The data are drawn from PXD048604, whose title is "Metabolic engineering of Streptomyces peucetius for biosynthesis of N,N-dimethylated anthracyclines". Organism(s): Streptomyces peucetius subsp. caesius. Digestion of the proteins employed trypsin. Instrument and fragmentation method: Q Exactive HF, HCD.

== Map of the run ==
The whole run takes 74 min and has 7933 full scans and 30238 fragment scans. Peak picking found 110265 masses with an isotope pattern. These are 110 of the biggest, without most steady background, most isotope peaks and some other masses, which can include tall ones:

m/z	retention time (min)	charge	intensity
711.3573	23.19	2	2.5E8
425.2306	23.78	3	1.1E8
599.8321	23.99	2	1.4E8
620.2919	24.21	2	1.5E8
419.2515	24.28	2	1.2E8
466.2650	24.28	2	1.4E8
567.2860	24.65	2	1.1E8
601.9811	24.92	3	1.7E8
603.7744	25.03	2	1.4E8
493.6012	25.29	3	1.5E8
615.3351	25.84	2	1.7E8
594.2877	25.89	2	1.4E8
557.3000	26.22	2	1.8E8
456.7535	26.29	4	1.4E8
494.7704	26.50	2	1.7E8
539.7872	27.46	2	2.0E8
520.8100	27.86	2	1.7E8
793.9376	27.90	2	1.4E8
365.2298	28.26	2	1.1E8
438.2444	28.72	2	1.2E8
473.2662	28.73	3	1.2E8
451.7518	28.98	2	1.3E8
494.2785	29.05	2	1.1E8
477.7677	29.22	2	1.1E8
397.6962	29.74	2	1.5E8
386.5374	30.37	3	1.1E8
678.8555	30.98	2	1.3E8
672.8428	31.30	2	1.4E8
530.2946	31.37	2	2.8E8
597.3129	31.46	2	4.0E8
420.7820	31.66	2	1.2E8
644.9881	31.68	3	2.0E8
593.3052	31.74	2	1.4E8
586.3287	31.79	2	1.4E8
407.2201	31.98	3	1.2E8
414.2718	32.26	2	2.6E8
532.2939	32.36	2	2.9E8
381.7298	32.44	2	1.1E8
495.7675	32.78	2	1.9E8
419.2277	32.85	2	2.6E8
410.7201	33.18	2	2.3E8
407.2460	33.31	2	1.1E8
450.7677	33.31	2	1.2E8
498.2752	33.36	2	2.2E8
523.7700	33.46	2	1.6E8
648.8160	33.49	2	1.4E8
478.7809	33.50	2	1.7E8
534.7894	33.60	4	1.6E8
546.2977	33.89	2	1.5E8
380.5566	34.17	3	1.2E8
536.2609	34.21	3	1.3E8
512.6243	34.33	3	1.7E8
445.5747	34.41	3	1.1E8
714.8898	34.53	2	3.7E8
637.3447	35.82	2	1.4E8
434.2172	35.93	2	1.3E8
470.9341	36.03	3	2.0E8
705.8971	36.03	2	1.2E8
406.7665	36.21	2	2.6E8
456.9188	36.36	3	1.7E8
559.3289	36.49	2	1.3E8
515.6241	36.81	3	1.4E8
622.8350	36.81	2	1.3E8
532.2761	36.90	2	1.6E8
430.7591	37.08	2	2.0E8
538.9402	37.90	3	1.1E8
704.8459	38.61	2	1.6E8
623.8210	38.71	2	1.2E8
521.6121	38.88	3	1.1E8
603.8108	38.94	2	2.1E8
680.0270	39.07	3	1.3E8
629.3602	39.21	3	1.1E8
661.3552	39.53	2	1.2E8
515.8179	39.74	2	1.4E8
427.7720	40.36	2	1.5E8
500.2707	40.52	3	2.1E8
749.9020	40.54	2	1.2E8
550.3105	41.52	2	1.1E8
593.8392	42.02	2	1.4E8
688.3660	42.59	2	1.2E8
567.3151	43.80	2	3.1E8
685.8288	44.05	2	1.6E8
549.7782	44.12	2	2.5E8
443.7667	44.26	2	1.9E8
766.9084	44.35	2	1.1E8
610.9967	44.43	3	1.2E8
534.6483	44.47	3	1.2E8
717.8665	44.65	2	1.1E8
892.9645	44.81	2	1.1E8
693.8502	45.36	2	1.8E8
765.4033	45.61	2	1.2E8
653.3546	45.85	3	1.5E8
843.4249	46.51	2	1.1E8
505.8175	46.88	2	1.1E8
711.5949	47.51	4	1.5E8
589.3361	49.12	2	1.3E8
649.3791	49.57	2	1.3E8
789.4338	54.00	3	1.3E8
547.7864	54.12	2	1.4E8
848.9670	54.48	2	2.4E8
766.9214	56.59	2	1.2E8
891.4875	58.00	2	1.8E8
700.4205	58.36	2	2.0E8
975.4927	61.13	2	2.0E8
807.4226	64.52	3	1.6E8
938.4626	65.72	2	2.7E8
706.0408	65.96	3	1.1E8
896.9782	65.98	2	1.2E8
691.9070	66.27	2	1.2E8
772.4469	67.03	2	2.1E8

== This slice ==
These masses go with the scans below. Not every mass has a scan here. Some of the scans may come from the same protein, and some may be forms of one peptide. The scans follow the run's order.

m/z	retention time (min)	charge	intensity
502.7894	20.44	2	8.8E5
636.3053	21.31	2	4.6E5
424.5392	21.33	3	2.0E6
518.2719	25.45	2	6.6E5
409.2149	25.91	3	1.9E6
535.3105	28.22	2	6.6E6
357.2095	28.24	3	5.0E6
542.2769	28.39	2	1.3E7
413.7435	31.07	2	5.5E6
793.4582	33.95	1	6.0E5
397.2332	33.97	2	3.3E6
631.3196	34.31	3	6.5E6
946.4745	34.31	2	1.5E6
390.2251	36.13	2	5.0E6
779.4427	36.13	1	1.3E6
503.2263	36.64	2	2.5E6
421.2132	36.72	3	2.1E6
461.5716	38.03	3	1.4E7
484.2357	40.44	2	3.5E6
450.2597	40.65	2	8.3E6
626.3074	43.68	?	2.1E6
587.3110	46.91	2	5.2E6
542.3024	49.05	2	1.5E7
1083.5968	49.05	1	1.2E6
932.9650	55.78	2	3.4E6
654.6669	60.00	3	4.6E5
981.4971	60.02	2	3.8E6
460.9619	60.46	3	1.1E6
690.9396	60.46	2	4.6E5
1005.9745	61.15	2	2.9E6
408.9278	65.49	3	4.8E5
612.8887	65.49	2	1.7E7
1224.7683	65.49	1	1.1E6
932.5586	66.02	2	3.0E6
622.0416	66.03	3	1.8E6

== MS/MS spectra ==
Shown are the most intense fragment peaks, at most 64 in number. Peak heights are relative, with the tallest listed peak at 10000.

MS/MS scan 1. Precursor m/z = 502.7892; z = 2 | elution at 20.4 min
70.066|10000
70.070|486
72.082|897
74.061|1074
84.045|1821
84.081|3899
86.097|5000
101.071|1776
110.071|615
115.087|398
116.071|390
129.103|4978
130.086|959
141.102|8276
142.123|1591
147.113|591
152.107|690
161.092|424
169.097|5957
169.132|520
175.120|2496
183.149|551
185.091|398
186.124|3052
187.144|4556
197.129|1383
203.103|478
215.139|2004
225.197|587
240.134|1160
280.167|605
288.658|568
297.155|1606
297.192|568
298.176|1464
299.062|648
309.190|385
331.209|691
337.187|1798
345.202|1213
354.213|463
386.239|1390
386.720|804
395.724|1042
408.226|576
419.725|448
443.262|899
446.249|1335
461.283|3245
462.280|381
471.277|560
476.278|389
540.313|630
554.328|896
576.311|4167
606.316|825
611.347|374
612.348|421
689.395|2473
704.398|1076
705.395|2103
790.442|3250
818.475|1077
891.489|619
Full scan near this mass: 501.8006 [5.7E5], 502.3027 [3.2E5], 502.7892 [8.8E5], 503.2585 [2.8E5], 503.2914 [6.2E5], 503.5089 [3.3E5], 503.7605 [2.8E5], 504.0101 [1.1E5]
Assignments: y1 +R 175.120, y4 +GTK 461.283, y5 +D 576.311, y5^2 288.658, y6 +L 689.395, y6^2 345.202, y7 +T 790.442, y7^2 395.724, y8 +T 891.489, y8^2 446.249, b2 +LT 215.139, y7-H2O^2 386.720, b2-H2O 197.129, b3-H2O 298.176, a2 187.144, T immonium 74.061, K-NH3 immonium 84.081, L/I immonium 86.097
Candidate peptides:
1) LTTLDGTKR: 90%

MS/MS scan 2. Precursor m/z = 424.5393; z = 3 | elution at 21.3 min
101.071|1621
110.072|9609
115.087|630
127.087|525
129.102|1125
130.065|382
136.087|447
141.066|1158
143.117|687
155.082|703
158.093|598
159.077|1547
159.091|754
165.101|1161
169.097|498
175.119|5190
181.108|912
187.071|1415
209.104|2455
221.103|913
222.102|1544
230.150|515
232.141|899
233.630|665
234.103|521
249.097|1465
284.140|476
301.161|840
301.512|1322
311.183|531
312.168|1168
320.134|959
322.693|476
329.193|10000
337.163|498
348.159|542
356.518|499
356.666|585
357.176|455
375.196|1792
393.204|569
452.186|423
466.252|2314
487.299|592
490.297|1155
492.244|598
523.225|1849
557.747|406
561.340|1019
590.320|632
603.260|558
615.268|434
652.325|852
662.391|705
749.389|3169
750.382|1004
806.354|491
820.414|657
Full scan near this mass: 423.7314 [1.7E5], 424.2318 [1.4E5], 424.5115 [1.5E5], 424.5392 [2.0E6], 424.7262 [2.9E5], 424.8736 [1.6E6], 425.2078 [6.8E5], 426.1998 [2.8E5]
Assignments: y1 +R 175.119, y2 +G 232.141, y3 +P 329.193, y3^2 165.101, y4 +H 466.252, y4^2 233.630, y5 +W 652.325, y6 +P 749.389, y6^2 375.196, y7 +A 820.414, b2 +AD 187.071, b4 +QH 452.186, b5 +A 523.225, b7 +PW 806.354, y1-NH3 158.093, y3-H2O 311.183, y3-NH3 312.168, b6-NH3 603.260, a2 159.077, internal-PG-CO 127.087, internal-PG 155.082, internal-AP 169.097, internal-HA-CO 181.108, internal-HA 209.104, internal-PW 284.140, internal-QHA 337.163, Q immonium 101.071, H immonium 110.072, W immonium 159.091
Candidate peptides:
1) ADQHAPWHPGR: 99%

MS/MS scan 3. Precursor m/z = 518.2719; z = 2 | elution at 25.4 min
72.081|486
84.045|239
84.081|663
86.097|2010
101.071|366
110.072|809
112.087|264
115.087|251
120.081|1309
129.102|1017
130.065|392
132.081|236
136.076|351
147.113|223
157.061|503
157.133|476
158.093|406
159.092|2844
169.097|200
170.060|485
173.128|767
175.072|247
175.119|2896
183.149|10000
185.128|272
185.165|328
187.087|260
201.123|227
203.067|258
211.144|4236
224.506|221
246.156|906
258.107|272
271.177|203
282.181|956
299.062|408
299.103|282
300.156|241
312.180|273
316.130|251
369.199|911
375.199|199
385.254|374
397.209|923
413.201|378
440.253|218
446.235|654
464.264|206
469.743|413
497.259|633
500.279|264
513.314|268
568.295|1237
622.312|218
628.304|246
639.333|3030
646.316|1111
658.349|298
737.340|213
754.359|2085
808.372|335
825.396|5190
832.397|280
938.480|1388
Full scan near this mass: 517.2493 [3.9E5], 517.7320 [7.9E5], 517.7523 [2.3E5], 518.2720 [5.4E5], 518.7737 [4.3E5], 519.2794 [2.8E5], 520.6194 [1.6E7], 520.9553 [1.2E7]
Assignments: y1 +R 175.119, y2 +H 312.180, y3 +G 369.199, y4 +Q 497.259, y5 +A 568.295, y6 +A 639.333, y7 +D 754.359, y8 +A 825.396, y8^2 413.201, y9 +L 938.480, y9^2 469.743, b2 +PL 211.144, b3 +A 282.181, b4 +D 397.209, y1-NH3 158.093, y6-NH3 622.312, y7-NH3 737.340, y8-NH3 808.372, a2 183.149, internal-LA-CO 157.133, internal-LA 185.128, internal-ADA 258.107, internal-LAD 300.156, Q-NH3 immonium 84.045, L/I immonium 86.097, Q immonium 101.071, H immonium 110.072, R-NH3 immonium 112.087
Candidate peptides:
1) PLADAAQGHR: 99%

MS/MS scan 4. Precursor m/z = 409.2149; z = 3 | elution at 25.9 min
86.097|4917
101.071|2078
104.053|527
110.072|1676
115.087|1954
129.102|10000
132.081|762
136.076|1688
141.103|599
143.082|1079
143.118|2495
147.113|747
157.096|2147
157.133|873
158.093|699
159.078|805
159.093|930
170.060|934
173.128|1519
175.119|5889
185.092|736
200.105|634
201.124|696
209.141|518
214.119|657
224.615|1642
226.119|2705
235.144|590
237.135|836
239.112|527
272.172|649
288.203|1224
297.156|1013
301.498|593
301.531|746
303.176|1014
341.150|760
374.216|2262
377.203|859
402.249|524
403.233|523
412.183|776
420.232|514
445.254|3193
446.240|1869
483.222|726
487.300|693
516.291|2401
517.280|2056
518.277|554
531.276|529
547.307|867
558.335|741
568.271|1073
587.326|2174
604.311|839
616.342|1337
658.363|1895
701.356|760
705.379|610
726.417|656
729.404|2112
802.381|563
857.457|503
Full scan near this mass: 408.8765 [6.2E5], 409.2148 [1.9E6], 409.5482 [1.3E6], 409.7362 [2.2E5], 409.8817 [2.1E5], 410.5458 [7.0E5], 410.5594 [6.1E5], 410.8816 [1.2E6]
Assignments: y1 +R 175.119, y2 +Q 303.176, y3 +A 374.216, y4 +A 445.254, y5 +A 516.291, y6 +A 587.326, y7 +A 658.363, y8 +A 729.404, y9 +Q 857.457, b2 +GV 157.096, b6 568.271, y1-NH3 158.093, a2 129.102, internal-AAA 214.119, internal-PQA 297.156, internal-DPQA 412.183, Q immonium 101.071
Candidate peptides:
1) GVDPQAAAAAAQR: 99%

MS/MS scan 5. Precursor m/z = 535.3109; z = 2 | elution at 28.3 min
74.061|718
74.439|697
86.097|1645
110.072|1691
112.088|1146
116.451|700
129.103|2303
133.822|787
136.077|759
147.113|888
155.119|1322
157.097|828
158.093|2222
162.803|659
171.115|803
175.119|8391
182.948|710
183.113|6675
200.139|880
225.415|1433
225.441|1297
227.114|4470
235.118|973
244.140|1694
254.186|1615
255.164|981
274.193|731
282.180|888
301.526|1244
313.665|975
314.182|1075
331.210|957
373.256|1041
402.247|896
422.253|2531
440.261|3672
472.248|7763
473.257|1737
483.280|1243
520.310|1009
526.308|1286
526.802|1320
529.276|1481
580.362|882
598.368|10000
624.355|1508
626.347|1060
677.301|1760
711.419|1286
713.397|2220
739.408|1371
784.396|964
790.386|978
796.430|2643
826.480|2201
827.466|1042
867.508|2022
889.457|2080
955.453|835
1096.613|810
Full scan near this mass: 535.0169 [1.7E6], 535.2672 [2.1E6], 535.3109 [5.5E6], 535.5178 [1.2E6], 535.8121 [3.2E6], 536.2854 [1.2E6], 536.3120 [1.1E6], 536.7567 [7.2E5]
Assignments: y1 +R 175.119, y2 +V 274.193, y3 +G 331.210, y6 +GPI 598.368, y7 +D 713.397, y8 +L 826.480, b2 +SR 244.140, b4 +LD 472.248, b5 +G 529.276, b6^2 +P 313.665, b7 +I 739.408, b8 +G 796.430, y1-NH3 158.093, y3-NH3 314.182, y9-NH3^2 483.280, b2-NH3 227.114, a7 711.419, p-H2O^2 526.308, p-NH3^2 526.802, internal-GV-CO 129.103, internal-GV 157.097, internal-IG 171.115, L/I immonium 86.097, R-NH3 immonium 112.088
Candidate peptides:
1) SRLDGPIGVR: 99%
Probably mixed in: RVPSPLSSPTC(cam)GNC(cam)GGHVVR (4+, m/z 535.02): y3 373.256, b4 440.261, y6 624.355, y9 955.453

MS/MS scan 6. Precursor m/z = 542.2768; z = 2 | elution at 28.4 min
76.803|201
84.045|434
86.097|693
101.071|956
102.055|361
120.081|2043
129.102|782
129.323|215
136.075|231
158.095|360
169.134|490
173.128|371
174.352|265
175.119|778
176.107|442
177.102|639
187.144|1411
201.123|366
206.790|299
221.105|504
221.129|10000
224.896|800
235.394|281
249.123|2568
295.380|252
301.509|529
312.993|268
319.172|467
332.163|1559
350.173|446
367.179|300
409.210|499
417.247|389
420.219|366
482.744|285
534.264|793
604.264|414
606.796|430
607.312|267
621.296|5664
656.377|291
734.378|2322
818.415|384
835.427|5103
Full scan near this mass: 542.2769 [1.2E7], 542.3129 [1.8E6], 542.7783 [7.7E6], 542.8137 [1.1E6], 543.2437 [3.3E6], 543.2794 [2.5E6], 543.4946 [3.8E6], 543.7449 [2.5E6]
Assignments: none
Candidate peptides: no confident match

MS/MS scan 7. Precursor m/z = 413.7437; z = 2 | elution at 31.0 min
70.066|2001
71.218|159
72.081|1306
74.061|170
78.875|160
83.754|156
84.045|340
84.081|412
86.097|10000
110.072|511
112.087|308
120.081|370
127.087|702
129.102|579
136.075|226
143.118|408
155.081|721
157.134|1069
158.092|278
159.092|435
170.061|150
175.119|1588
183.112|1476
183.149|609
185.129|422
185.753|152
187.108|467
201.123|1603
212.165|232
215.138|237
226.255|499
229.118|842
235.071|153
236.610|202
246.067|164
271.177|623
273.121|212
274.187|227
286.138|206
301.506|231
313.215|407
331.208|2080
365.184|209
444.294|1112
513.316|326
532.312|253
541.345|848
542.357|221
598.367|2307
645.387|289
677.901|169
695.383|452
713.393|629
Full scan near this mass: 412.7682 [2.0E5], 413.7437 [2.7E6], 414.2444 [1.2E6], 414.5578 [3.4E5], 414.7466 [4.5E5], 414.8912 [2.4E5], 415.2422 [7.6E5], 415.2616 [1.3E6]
Compared with scan 5, this peptide measures about 243.13 Da lighter. The peaks in common include that scan's y1, y2, y3, y6 and y7. Shifted by that mass: that scan's b4 to 229.118 (b2 here), b5 to 286.138 (b3 here).
Assignments: y1 +R 175.119, y2 +V 274.187, y3 +G 331.208, y4 +I 444.294, y5 +P 541.345, y5^2 271.177, y6 +G 598.367, y7 +D 713.393, b2 +LD 229.118, b3 +G 286.138, y1-NH3 158.092, y7-H2O 695.383, b4-H2O 365.184, a2 201.123, internal-GP-CO 127.087, internal-GP 155.081, P immonium 70.066, V immonium 72.081, L/I immonium 86.097, R-NH3 immonium 112.087
Candidate peptides:
1) LDGPIGVR: 99%

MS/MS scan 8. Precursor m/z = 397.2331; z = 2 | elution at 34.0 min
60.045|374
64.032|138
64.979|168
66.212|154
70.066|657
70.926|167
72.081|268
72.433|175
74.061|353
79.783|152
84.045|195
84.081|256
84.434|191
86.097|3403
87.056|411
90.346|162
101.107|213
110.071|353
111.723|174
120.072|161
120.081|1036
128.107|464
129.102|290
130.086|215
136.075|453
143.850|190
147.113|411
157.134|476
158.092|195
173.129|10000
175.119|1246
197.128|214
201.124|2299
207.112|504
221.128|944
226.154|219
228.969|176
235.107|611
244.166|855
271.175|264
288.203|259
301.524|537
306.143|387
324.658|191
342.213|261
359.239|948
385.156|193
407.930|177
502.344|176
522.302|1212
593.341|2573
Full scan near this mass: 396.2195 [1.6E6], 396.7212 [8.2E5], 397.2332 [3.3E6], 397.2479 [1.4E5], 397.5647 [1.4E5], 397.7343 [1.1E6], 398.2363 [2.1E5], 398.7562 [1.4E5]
Assignments: y1 +R 175.119, y2 +L 288.203, y3 +A 359.239, y4 +Y 522.302, y5 +A 593.341, b2 +SL 201.124, y1-NH3 158.092, y2-NH3 271.175, y3-NH3 342.213, a1 60.045, a2 173.129, a3 244.166, internal-AY-CO 207.112, internal-AY 235.107, internal-AYA 306.143, L/I immonium 86.097, Y immonium 136.075
Candidate peptides:
1) SLAYALR: 99%

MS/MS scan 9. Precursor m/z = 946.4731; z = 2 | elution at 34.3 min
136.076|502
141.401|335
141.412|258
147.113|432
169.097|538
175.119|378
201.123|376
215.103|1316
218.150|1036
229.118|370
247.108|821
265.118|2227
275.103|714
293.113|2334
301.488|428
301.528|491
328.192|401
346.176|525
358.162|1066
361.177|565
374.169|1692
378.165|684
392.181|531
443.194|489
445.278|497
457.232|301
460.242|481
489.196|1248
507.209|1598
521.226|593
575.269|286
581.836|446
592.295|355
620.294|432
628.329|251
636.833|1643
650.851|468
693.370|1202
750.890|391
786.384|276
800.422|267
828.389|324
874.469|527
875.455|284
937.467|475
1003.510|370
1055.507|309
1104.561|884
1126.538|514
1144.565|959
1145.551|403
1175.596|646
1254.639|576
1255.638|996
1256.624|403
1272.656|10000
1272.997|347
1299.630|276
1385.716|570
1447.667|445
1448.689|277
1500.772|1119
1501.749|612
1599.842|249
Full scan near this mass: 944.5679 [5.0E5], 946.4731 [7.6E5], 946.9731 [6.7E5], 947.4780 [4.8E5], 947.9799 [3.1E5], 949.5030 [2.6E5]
Assignments: y1 +K 147.113, y2 +A 218.150, y4 +VQ 445.278, y8 874.469, y9 +E 1003.510, y10 +T 1104.561, y11 +A 1175.596, y12 +P 1272.656, y12^2 636.833, y13 +L 1385.716, y13^2 693.370, y14 +D 1500.772, y14^2 750.890, y15 +V 1599.842, y15^2 800.422, b2 +EY 293.113, b3 +V 392.181, b4 +D 507.209, b5 +L 620.294, b13 1447.667, y2-NH3 201.123, y12-H2O 1254.639, y12-NH3 1255.638, y12-NH3^2 628.329, b2-H2O 275.103, b3-H2O 374.169, b4-H2O 489.196, a2 265.118, a5 592.295, p-H2O^2 937.467, internal-PA 169.097, internal-VD 215.103, internal-DL 229.118, internal-YVD 378.165, Y immonium 136.076
Candidate peptides:
1) EYVDLPATETGRDVQAK: 99%

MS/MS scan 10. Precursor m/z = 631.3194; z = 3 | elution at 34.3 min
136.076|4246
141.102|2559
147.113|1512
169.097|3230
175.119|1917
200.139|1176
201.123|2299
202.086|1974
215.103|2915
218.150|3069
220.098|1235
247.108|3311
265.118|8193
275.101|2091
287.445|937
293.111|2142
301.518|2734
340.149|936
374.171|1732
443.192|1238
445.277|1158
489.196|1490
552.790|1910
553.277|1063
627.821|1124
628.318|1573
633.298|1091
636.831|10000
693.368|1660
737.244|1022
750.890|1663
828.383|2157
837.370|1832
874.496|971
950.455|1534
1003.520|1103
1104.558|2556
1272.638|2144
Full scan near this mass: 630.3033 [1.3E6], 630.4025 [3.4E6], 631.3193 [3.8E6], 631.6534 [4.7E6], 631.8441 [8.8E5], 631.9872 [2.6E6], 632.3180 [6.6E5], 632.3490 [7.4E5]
The same neutral mass as scan 9, in a different charge state and at about the same time. Shared peaks include that scan's y2, y4, y9, y10, y12, y12^2, y13^2 and y14^2.
Assignments: y1 +K 147.113, y2 +A 218.150, y4 +VQ 445.277, y9 1003.520, y10 +T 1104.558, y10^2 552.790, y12 +PA 1272.638, y12^2 636.831, y13^2 +L 693.368, y14^2 +D 750.890, b2 +EY 293.111, y2-H2O 200.139, y2-NH3 201.123, y12-H2O^2 627.821, y12-NH3^2 628.318, b2-H2O 275.101, b3-H2O 374.171, b4-H2O 489.196, a2 265.118, internal-PA-CO 141.102, internal-PA 169.097, internal-VD 215.103, Y immonium 136.076
Candidate peptides:
1) EYVDLPATETGRDVQAK: 99%

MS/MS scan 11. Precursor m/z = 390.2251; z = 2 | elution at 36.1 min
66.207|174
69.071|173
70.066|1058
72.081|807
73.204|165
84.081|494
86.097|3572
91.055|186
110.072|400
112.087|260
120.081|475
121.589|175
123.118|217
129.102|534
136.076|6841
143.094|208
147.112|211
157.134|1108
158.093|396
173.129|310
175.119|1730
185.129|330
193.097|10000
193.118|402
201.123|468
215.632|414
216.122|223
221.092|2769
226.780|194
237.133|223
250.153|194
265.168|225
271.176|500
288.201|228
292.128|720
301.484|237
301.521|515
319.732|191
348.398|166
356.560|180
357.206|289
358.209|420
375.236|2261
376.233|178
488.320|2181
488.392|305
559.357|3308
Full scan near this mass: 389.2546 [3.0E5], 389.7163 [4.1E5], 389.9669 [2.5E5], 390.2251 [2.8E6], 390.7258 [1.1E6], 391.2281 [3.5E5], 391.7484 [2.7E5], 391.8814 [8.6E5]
Assignments: y1 +R 175.119, y2 +L 288.201, y3 +S 375.236, y4 +L 488.320, y5 +A 559.357, b2 +GY 221.092, b3 +A 292.128, y1-NH3 158.093, y2-NH3 271.176, y3-NH3 358.209, a2 193.097, internal-AL-CO 157.134, internal-LS-CO 173.129, internal-AL 185.129, internal-LS 201.123, L/I immonium 86.097, R-NH3 immonium 112.087, Y immonium 136.076
Candidate peptides:
1) GYALSLR: 99%

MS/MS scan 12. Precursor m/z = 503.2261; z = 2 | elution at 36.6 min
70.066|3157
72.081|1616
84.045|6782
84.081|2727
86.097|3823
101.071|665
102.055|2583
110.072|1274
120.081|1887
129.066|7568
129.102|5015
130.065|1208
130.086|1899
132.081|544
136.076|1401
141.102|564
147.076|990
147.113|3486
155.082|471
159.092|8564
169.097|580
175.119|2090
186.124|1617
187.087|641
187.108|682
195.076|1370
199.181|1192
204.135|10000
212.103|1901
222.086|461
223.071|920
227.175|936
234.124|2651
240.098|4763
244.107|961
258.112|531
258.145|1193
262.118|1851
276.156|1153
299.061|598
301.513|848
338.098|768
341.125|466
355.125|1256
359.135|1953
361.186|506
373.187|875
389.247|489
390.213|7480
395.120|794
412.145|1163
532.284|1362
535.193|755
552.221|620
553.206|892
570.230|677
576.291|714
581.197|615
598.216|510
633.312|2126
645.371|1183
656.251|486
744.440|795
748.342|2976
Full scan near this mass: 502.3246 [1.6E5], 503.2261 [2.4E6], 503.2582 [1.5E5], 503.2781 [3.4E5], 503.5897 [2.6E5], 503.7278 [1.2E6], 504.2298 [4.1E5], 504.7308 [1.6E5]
Assignments: y1 +K 147.113, y2 +G 204.135, y3 +W 390.213, y4 +W 576.291, y5 +G 633.312, y6 +D 748.342, b2 +EQ 258.112, y1-H2O 129.102, y1-NH3 130.086, y2-H2O 186.124, y2-NH3 187.108, y3-NH3 373.187, b2-H2O 240.098, b3-H2O 355.125, b4-H2O 412.145, a1 102.055, internal-GW 244.107, internal-DGW 359.135, E-H2O immonium 84.045, K-NH3 immonium 84.081, Q immonium 101.071, W immonium 159.092
Candidate peptides:
1) EQDGWWGK: 99%

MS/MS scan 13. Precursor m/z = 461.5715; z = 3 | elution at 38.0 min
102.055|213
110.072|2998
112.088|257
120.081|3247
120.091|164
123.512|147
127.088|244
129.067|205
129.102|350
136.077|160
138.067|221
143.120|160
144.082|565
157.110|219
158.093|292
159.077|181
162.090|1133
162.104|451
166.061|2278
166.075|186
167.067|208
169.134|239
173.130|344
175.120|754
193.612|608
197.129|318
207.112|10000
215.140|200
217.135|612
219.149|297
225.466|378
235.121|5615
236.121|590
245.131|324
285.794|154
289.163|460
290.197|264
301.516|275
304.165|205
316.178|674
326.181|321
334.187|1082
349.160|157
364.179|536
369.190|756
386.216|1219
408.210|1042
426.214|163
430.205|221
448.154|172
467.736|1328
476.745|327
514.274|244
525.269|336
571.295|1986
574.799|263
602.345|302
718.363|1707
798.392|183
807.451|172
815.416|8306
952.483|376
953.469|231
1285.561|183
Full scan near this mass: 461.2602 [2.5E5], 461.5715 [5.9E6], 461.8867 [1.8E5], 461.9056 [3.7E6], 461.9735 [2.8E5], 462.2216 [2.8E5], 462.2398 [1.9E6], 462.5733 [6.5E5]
Assignments: none
Candidate peptides: unknown

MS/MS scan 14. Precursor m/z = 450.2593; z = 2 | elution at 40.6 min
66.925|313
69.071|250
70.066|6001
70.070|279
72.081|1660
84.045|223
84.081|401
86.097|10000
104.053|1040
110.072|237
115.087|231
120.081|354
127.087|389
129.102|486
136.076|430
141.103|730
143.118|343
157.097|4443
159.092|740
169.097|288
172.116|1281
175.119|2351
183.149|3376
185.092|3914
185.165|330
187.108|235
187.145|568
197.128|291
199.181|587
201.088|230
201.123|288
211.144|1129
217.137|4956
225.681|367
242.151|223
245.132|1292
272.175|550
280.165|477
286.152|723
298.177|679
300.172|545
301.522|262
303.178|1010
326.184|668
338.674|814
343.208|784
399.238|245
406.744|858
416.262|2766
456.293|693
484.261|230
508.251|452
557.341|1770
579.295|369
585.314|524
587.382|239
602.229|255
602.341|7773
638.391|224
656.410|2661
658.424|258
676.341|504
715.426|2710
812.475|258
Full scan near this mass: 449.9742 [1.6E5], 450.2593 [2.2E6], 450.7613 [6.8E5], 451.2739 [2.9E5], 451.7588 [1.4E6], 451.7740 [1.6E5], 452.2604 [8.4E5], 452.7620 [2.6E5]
Assignments: y1 +R 175.119, y2 +Q 303.178, y3 +L 416.262, y4 +W 602.341, y5 +I 715.426, y6 +P 812.475, y6^2 406.744, b2 +SP 185.092, b3 +I 298.177, y2-NH3 286.152, y3-NH3 399.238, y4-NH3 585.314, b3-H2O 280.165, a2 157.097, internal-PI-CO 183.149, internal-PI 211.144, internal-LQ 242.151, internal-IW-CO 272.175, internal-IW 300.172, P immonium 70.066, Q-NH3 immonium 84.045, L/I immonium 86.097, W immonium 159.092
Candidate peptides:
1) SPIWLQR: 99%

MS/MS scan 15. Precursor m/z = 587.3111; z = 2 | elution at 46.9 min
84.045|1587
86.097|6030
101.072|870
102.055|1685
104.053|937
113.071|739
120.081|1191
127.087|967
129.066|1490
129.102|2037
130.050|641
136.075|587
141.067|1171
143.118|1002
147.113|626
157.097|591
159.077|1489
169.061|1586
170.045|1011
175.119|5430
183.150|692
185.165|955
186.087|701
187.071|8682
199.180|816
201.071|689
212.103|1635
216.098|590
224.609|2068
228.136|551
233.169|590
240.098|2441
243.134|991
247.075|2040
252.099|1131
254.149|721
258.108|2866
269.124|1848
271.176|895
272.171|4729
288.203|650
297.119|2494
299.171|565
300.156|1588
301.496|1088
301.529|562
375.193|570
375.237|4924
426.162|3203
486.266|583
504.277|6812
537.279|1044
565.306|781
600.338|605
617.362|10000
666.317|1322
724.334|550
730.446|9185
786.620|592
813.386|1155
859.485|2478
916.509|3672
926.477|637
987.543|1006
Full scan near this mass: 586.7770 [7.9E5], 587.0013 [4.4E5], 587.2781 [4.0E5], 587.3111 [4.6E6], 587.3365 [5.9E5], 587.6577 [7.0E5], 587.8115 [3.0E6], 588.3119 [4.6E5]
Assignments: y1 +R 175.119, y2 +I 288.203, y3 +S 375.237, y4 +E 504.277, y5 +L 617.362, y6 +L 730.446, y7 +E 859.485, y8 +G 916.509, y9 +A 987.543, b2 +EG 187.071, b3 +A 258.108, y2-NH3 271.176, y4-H2O 486.266, y5-NH3 600.338, b2-H2O 169.061, b3-H2O 240.098, b4-H2O 297.119, b5-H2O 426.162, a1 102.055, a2 159.077, internal-GA-CO 101.072, internal-GA 129.066, internal-GAG 186.087, internal-EL 243.134, internal-GEL 300.156, E-H2O immonium 84.045, L/I immonium 86.097
Candidate peptides:
1) EGAGELLESIR: 99%
Probably mixed in: MDLFEYQAR (2+, m/z 586.78): b2 247.075, y4 537.279, y5 666.317, y6 813.386, y7 926.477

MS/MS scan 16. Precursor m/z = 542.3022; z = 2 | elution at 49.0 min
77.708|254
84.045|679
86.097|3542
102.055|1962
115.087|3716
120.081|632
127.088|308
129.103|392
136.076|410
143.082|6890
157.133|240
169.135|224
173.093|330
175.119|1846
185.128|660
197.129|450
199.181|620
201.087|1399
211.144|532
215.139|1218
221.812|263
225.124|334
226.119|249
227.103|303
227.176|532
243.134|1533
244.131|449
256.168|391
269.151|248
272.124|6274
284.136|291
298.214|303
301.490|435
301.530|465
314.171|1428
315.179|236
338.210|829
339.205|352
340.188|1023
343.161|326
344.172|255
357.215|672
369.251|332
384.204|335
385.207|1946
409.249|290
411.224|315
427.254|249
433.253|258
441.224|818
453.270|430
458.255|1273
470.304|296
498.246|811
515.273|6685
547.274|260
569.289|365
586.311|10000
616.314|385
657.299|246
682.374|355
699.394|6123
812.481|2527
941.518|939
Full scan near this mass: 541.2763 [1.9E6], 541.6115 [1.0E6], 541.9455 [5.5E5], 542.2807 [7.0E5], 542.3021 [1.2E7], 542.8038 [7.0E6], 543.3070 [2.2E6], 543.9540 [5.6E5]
Assignments: y1 +R 175.119, y3 +PW 458.255, y4 +G 515.273, y5 +A 586.311, y6 +L 699.394, y7 +L 812.481, y8 +E 941.518, b2 +AA 143.082, b3 +E 272.124, b4 +L 385.207, y2-NH3 344.172, y3-NH3 441.224, y4-NH3 498.246, y5-NH3 569.289, y6-NH3 682.374, a2 115.087, a3 244.131, a4 357.215, internal-LA-CO 157.133, internal-AE-CO 173.093, internal-LA 185.128, internal-LL-CO 199.181, internal-AE 201.087, internal-EL-CO 215.139, internal-EL-H2O 225.124, internal-AGP 226.119, internal-LL 227.176, internal-EL 243.134, internal-LLA 298.214, internal-AEL 314.171, internal-LAGP 339.205, internal-AELL 427.254, E-H2O immonium 84.045, L/I immonium 86.097, E immonium 102.055
Candidate peptides:
1) AAELLAGPWR: 99%

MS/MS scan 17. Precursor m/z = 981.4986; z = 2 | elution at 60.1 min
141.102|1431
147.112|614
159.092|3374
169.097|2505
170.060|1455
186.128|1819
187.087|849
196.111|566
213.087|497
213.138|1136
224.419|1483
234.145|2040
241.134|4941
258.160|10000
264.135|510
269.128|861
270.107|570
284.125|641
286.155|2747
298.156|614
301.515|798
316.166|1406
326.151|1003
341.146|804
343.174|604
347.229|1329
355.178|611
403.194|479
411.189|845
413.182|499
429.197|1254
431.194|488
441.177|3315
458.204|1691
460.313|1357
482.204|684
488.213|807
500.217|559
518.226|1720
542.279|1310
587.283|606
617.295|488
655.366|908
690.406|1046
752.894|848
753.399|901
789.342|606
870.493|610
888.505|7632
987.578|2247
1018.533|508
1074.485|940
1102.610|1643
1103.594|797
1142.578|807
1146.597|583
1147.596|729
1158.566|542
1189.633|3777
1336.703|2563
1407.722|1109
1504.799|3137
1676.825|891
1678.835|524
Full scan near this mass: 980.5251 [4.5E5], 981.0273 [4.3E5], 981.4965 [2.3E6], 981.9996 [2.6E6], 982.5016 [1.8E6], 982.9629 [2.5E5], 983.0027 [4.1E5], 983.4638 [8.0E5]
Assignments: y1 +K 147.112, y2 +S 234.145, y3 +L 347.229, y4 +L 460.313, y6 +TE 690.406, y8 +PT 888.505, y9 +V 987.578, y10 +D 1102.610, y11 +S 1189.633, y12 +F 1336.703, y13 +A 1407.722, y14 +P 1504.799, y14^2 752.894, y16 +GD 1676.825, b2 +WV 286.155, b3 +G 343.174, b4 +D 458.204, b10 1074.485, y8-H2O 870.493, a2 258.160, internal-PA-CO 141.102, internal-PA 169.097, internal-DP 213.087, internal-GDP 270.107, internal-DPA 284.125, internal-PAF 316.166, internal-GDPA 341.146, internal-PAFS 403.194, internal-PTTE 429.197, internal-DPAF 431.194, internal-PAFSD 518.226, internal-PTTEL 542.279, internal-PAFSDV 617.295, internal-PTTELL 655.366, W immonium 159.092, y14^2 13C 753.399
Candidate peptides:
1) WVGDPAFSDVPTTELLSK: 99%

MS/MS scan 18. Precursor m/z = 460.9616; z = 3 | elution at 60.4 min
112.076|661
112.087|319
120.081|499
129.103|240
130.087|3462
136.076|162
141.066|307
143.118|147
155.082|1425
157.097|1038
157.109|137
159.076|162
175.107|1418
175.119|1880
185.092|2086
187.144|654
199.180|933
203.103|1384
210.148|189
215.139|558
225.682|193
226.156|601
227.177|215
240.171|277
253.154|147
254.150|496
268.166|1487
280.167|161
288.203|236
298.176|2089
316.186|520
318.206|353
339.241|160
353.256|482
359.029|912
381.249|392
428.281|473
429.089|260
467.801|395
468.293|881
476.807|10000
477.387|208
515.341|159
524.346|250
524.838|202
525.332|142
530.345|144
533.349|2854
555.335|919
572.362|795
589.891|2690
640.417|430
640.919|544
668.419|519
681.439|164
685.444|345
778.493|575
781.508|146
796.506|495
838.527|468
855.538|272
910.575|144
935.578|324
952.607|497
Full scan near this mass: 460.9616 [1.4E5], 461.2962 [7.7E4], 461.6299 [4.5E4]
Assignments: y1 +R 175.119, y4 +ALR 515.341, y5 +G 572.362, y6 +L 685.444, y8^2 +GL 428.281, y9 +P 952.607, y9^2 476.807, y10^2 +L 533.349, y11^2 +L 589.891, y12^2 +T 640.417, b2 +TT 203.103, b3 +L 316.186, y1-H2O 157.109, y5-NH3 555.335, y6-NH3 668.419, y7-NH3 781.508, y8-NH3 838.527, y9-NH3 935.578, y9-NH3^2 468.293, y10-NH3^2 524.838, b2-H2O 185.092, b3-H2O 298.176, a2 175.107, internal-PG 155.082, internal-TL-CO 187.144, internal-LL-CO 199.180, internal-TL 215.139, internal-LL 227.177, internal-LPG 268.166, internal-LLPG 381.249, R-NH3 immonium 112.087, y12^2 13C 640.919
Candidate peptides:
1) TTLLPGLLGALRR: 99%

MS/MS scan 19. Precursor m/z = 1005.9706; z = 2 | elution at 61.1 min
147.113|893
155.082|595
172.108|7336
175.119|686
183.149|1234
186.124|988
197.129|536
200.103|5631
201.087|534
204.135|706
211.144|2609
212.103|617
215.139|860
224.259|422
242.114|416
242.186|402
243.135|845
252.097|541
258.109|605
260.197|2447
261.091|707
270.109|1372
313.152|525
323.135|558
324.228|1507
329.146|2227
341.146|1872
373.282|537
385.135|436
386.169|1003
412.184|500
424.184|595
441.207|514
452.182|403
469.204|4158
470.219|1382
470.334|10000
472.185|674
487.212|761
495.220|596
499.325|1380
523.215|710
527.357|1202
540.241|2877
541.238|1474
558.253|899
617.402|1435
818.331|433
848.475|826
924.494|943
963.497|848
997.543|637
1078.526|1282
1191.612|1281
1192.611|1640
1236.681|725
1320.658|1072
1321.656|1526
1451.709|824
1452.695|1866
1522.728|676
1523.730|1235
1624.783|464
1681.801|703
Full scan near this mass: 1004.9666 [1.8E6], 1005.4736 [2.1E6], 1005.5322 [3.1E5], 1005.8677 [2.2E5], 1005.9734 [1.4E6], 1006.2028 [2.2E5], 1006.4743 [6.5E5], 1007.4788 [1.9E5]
Assignments: none
Candidate peptides: no reliable match

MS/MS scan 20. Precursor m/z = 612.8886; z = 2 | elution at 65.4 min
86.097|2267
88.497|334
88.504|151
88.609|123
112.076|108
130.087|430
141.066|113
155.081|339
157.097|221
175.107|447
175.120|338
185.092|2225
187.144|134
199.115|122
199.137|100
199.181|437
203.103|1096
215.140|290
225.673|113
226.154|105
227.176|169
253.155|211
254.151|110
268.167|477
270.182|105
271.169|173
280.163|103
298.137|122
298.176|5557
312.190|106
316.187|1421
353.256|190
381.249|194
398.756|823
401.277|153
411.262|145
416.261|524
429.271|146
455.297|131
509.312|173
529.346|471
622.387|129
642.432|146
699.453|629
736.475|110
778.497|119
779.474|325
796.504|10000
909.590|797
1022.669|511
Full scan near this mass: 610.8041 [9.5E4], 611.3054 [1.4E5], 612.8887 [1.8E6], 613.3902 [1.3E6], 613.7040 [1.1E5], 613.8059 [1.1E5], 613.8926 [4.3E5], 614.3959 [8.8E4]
Against scan 18, the neutral mass is about 156.10 Da lighter. Recurring here: scan 18's b2, b3 and y1. Shifted by that mass, divided by the ion's charge: that scan's y5 to 416.261 (y4 here), y6 to 529.346 (y5 here), y9 to 796.504 (y8 here), y9^2 to 398.756 (y8^2 here), y10^2 to 455.297 (y9^2 here).
Assignments: y1 +R 175.120, y4 +GAL 416.261, y5 +L 529.346, y6 +L 642.432, y7 +G 699.453, y8 +P 796.504, y8^2 398.756, y9 +L 909.590, y9^2 455.297, y10 +L 1022.669, b2 +TT 203.103, b3 +L 316.187, b4 +L 429.271, y8-NH3 779.474, b2-H2O 185.092, b3-H2O 298.176, b4-H2O 411.262, a2 175.107, a4 401.277, internal-PG 155.081, internal-TL-CO 187.144, internal-LL-CO 199.181, internal-TL 215.140, internal-LL 227.176, internal-LPG 268.167, internal-LLPG 381.249, internal-PGLLGA 509.312, L/I immonium 86.097
Candidate peptides:
1) TTLLPGLLGALR: 99%

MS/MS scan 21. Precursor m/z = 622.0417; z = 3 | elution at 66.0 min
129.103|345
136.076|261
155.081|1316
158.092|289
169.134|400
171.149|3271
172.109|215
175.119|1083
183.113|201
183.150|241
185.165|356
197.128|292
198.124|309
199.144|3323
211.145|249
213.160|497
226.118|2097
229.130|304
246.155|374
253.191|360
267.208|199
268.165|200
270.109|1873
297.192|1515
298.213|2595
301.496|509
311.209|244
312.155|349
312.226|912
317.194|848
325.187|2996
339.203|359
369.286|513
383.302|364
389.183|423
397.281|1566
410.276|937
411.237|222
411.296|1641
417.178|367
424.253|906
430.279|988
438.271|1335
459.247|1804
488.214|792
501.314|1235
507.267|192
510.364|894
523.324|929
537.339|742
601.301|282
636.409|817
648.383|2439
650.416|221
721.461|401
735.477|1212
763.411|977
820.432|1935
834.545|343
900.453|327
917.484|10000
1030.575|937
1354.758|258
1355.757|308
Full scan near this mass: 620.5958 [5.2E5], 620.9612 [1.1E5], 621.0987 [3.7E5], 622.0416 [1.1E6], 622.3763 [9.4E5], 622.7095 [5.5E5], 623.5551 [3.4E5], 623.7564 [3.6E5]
Assignments: y1 +R 175.119, y2 +A 246.155, y3 +A 317.194, y4 +I 430.279, y5 +A 501.314, y6 +F 648.383, y7 +D 763.411, y8 +G 820.432, y9 +P 917.484, y9^2 459.247, y10 +L 1030.575, y14 1354.758, b2 +VV 199.144, b3 +V 298.213, b4 +V 397.281, b5 +L 510.364, b8 +PGA 735.477, b9 +V 834.545, y1-NH3 158.092, y2-NH3 229.130, y9-NH3 900.453, a2 171.149, a4 369.286, internal-PG 155.081, internal-LP-CO 183.150, internal-VL-CO 185.165, internal-LP 211.145, internal-VL 213.160, internal-PGA 226.118, internal-LPG 268.165, internal-PGD 270.109, internal-VVL 312.226, internal-PGAV 325.187, internal-LPGA 339.203, internal-VVVL 411.296, internal-PGDF 417.178, internal-PGAVL 438.271, internal-PGDFA 488.214, internal-PGDFAI 601.301, y14 13C 1355.757
Candidate peptides:
1) VVVVLPGAVLPGDFAIAAR: 99%

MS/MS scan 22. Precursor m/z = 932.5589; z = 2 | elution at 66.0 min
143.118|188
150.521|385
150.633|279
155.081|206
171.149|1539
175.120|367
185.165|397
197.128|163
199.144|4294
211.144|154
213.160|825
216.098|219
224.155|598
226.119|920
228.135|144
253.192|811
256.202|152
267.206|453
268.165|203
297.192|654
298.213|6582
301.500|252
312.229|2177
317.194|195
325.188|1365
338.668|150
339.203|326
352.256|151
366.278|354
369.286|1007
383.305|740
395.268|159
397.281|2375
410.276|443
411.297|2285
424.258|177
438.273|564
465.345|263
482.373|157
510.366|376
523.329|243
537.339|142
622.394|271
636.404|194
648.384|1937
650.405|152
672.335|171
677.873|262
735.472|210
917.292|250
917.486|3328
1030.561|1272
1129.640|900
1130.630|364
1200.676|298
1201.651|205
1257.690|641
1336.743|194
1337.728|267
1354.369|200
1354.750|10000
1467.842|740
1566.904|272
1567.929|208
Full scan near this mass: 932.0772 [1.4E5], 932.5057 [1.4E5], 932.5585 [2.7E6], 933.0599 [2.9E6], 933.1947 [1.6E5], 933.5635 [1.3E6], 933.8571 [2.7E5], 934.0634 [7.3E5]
Same neutral mass as scan 21, in a different charge state and at about the same time. Recurring here: scan 21's b5, b8, y1, y3, y6, y9, y10 and y14.
Assignments: y1 +R 175.120, y3 +AA 317.194, y6 +FAI 648.384, y9 +PGD 917.486, y10 +L 1030.561, y11 +V 1129.640, y12 +A 1200.676, y13 +G 1257.690, y14 +P 1354.750, y14^2 677.873, y15 +L 1467.842, y16 +V 1566.904, b2 +VV 199.144, b3 +V 298.213, b4 +V 397.281, b5 +L 510.366, b8 +PGA 735.472, y14-H2O 1336.743, y14-NH3 1337.728, a2 171.149, a4 369.286, a5 482.373, internal-PG 155.081, internal-VL-CO 185.165, internal-LP 211.144, internal-VL 213.160, internal-PGA 226.119, internal-GAV 228.135, internal-LPG 268.165, internal-VVL 312.229, internal-PGAV 325.188, internal-LPGA 339.203, internal-VVVL 411.297, internal-PGAVL 438.273
Candidate peptides:
1) VVVVLPGAVLPGDFAIAAR: 99%

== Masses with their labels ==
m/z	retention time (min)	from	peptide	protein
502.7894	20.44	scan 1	LTTLDGTKR	pheT
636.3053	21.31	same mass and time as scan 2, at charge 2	ADQHAPWHPGR	pheT
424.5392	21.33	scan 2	ADQHAPWHPGR	pheT
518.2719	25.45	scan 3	PLADAAQGHR	-
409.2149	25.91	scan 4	GVDPQAAAAAAQR	pheT
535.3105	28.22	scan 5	SRLDGPIGVR	pheT
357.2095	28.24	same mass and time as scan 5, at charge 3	SRLDGPIGVR	pheT
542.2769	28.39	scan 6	no label	-
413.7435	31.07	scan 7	LDGPIGVR	pheT
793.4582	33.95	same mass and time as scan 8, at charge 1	SLAYALR	pheT
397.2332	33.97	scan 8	SLAYALR	pheT
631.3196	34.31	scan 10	EYVDLPATETGRDVQAK	pheT
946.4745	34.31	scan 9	EYVDLPATETGRDVQAK	pheT
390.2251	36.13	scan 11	GYALSLR	pheT
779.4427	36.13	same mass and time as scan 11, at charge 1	GYALSLR	pheT
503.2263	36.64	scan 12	EQDGWWGK	pheT
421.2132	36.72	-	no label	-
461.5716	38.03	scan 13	no label	-
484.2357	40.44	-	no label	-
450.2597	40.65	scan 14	SPIWLQR	pheT
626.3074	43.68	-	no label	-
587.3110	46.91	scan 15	EGAGELLESIR	pheT
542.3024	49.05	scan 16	AAELLAGPWR	-
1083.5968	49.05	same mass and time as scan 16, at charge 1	AAELLAGPWR	-
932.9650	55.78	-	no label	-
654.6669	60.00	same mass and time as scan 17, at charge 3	WVGDPAFSDVPTTELLSK	-
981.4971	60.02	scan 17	WVGDPAFSDVPTTELLSK	-
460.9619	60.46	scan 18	TTLLPGLLGALRR	pheT
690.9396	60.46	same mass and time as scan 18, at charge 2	TTLLPGLLGALRR	pheT
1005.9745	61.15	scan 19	no label	-
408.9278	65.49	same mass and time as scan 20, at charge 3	TTLLPGLLGALR	pheT
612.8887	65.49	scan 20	TTLLPGLLGALR	pheT
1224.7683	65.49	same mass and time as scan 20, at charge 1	TTLLPGLLGALR	pheT
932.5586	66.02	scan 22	VVVVLPGAVLPGDFAIAAR	pheT
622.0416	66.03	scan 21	VVVVLPGAVLPGDFAIAAR	pheT

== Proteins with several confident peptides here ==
- Scans 1, 2, 4, 5, 7, 8, 9, 10, 11, 12, 14, 15, 18, 20, 21 and 22: 14 peptides of Phenylalanine--tRNA ligase beta subunit (pheT, A0ABY6I5A8). These scans cover residues 10-26, 98-116, 176-182, 239-245, 279-288, 296-304, 378-390, 562-574, 638-645, 673-683, 770-780 and 796-802 of its 837 residues.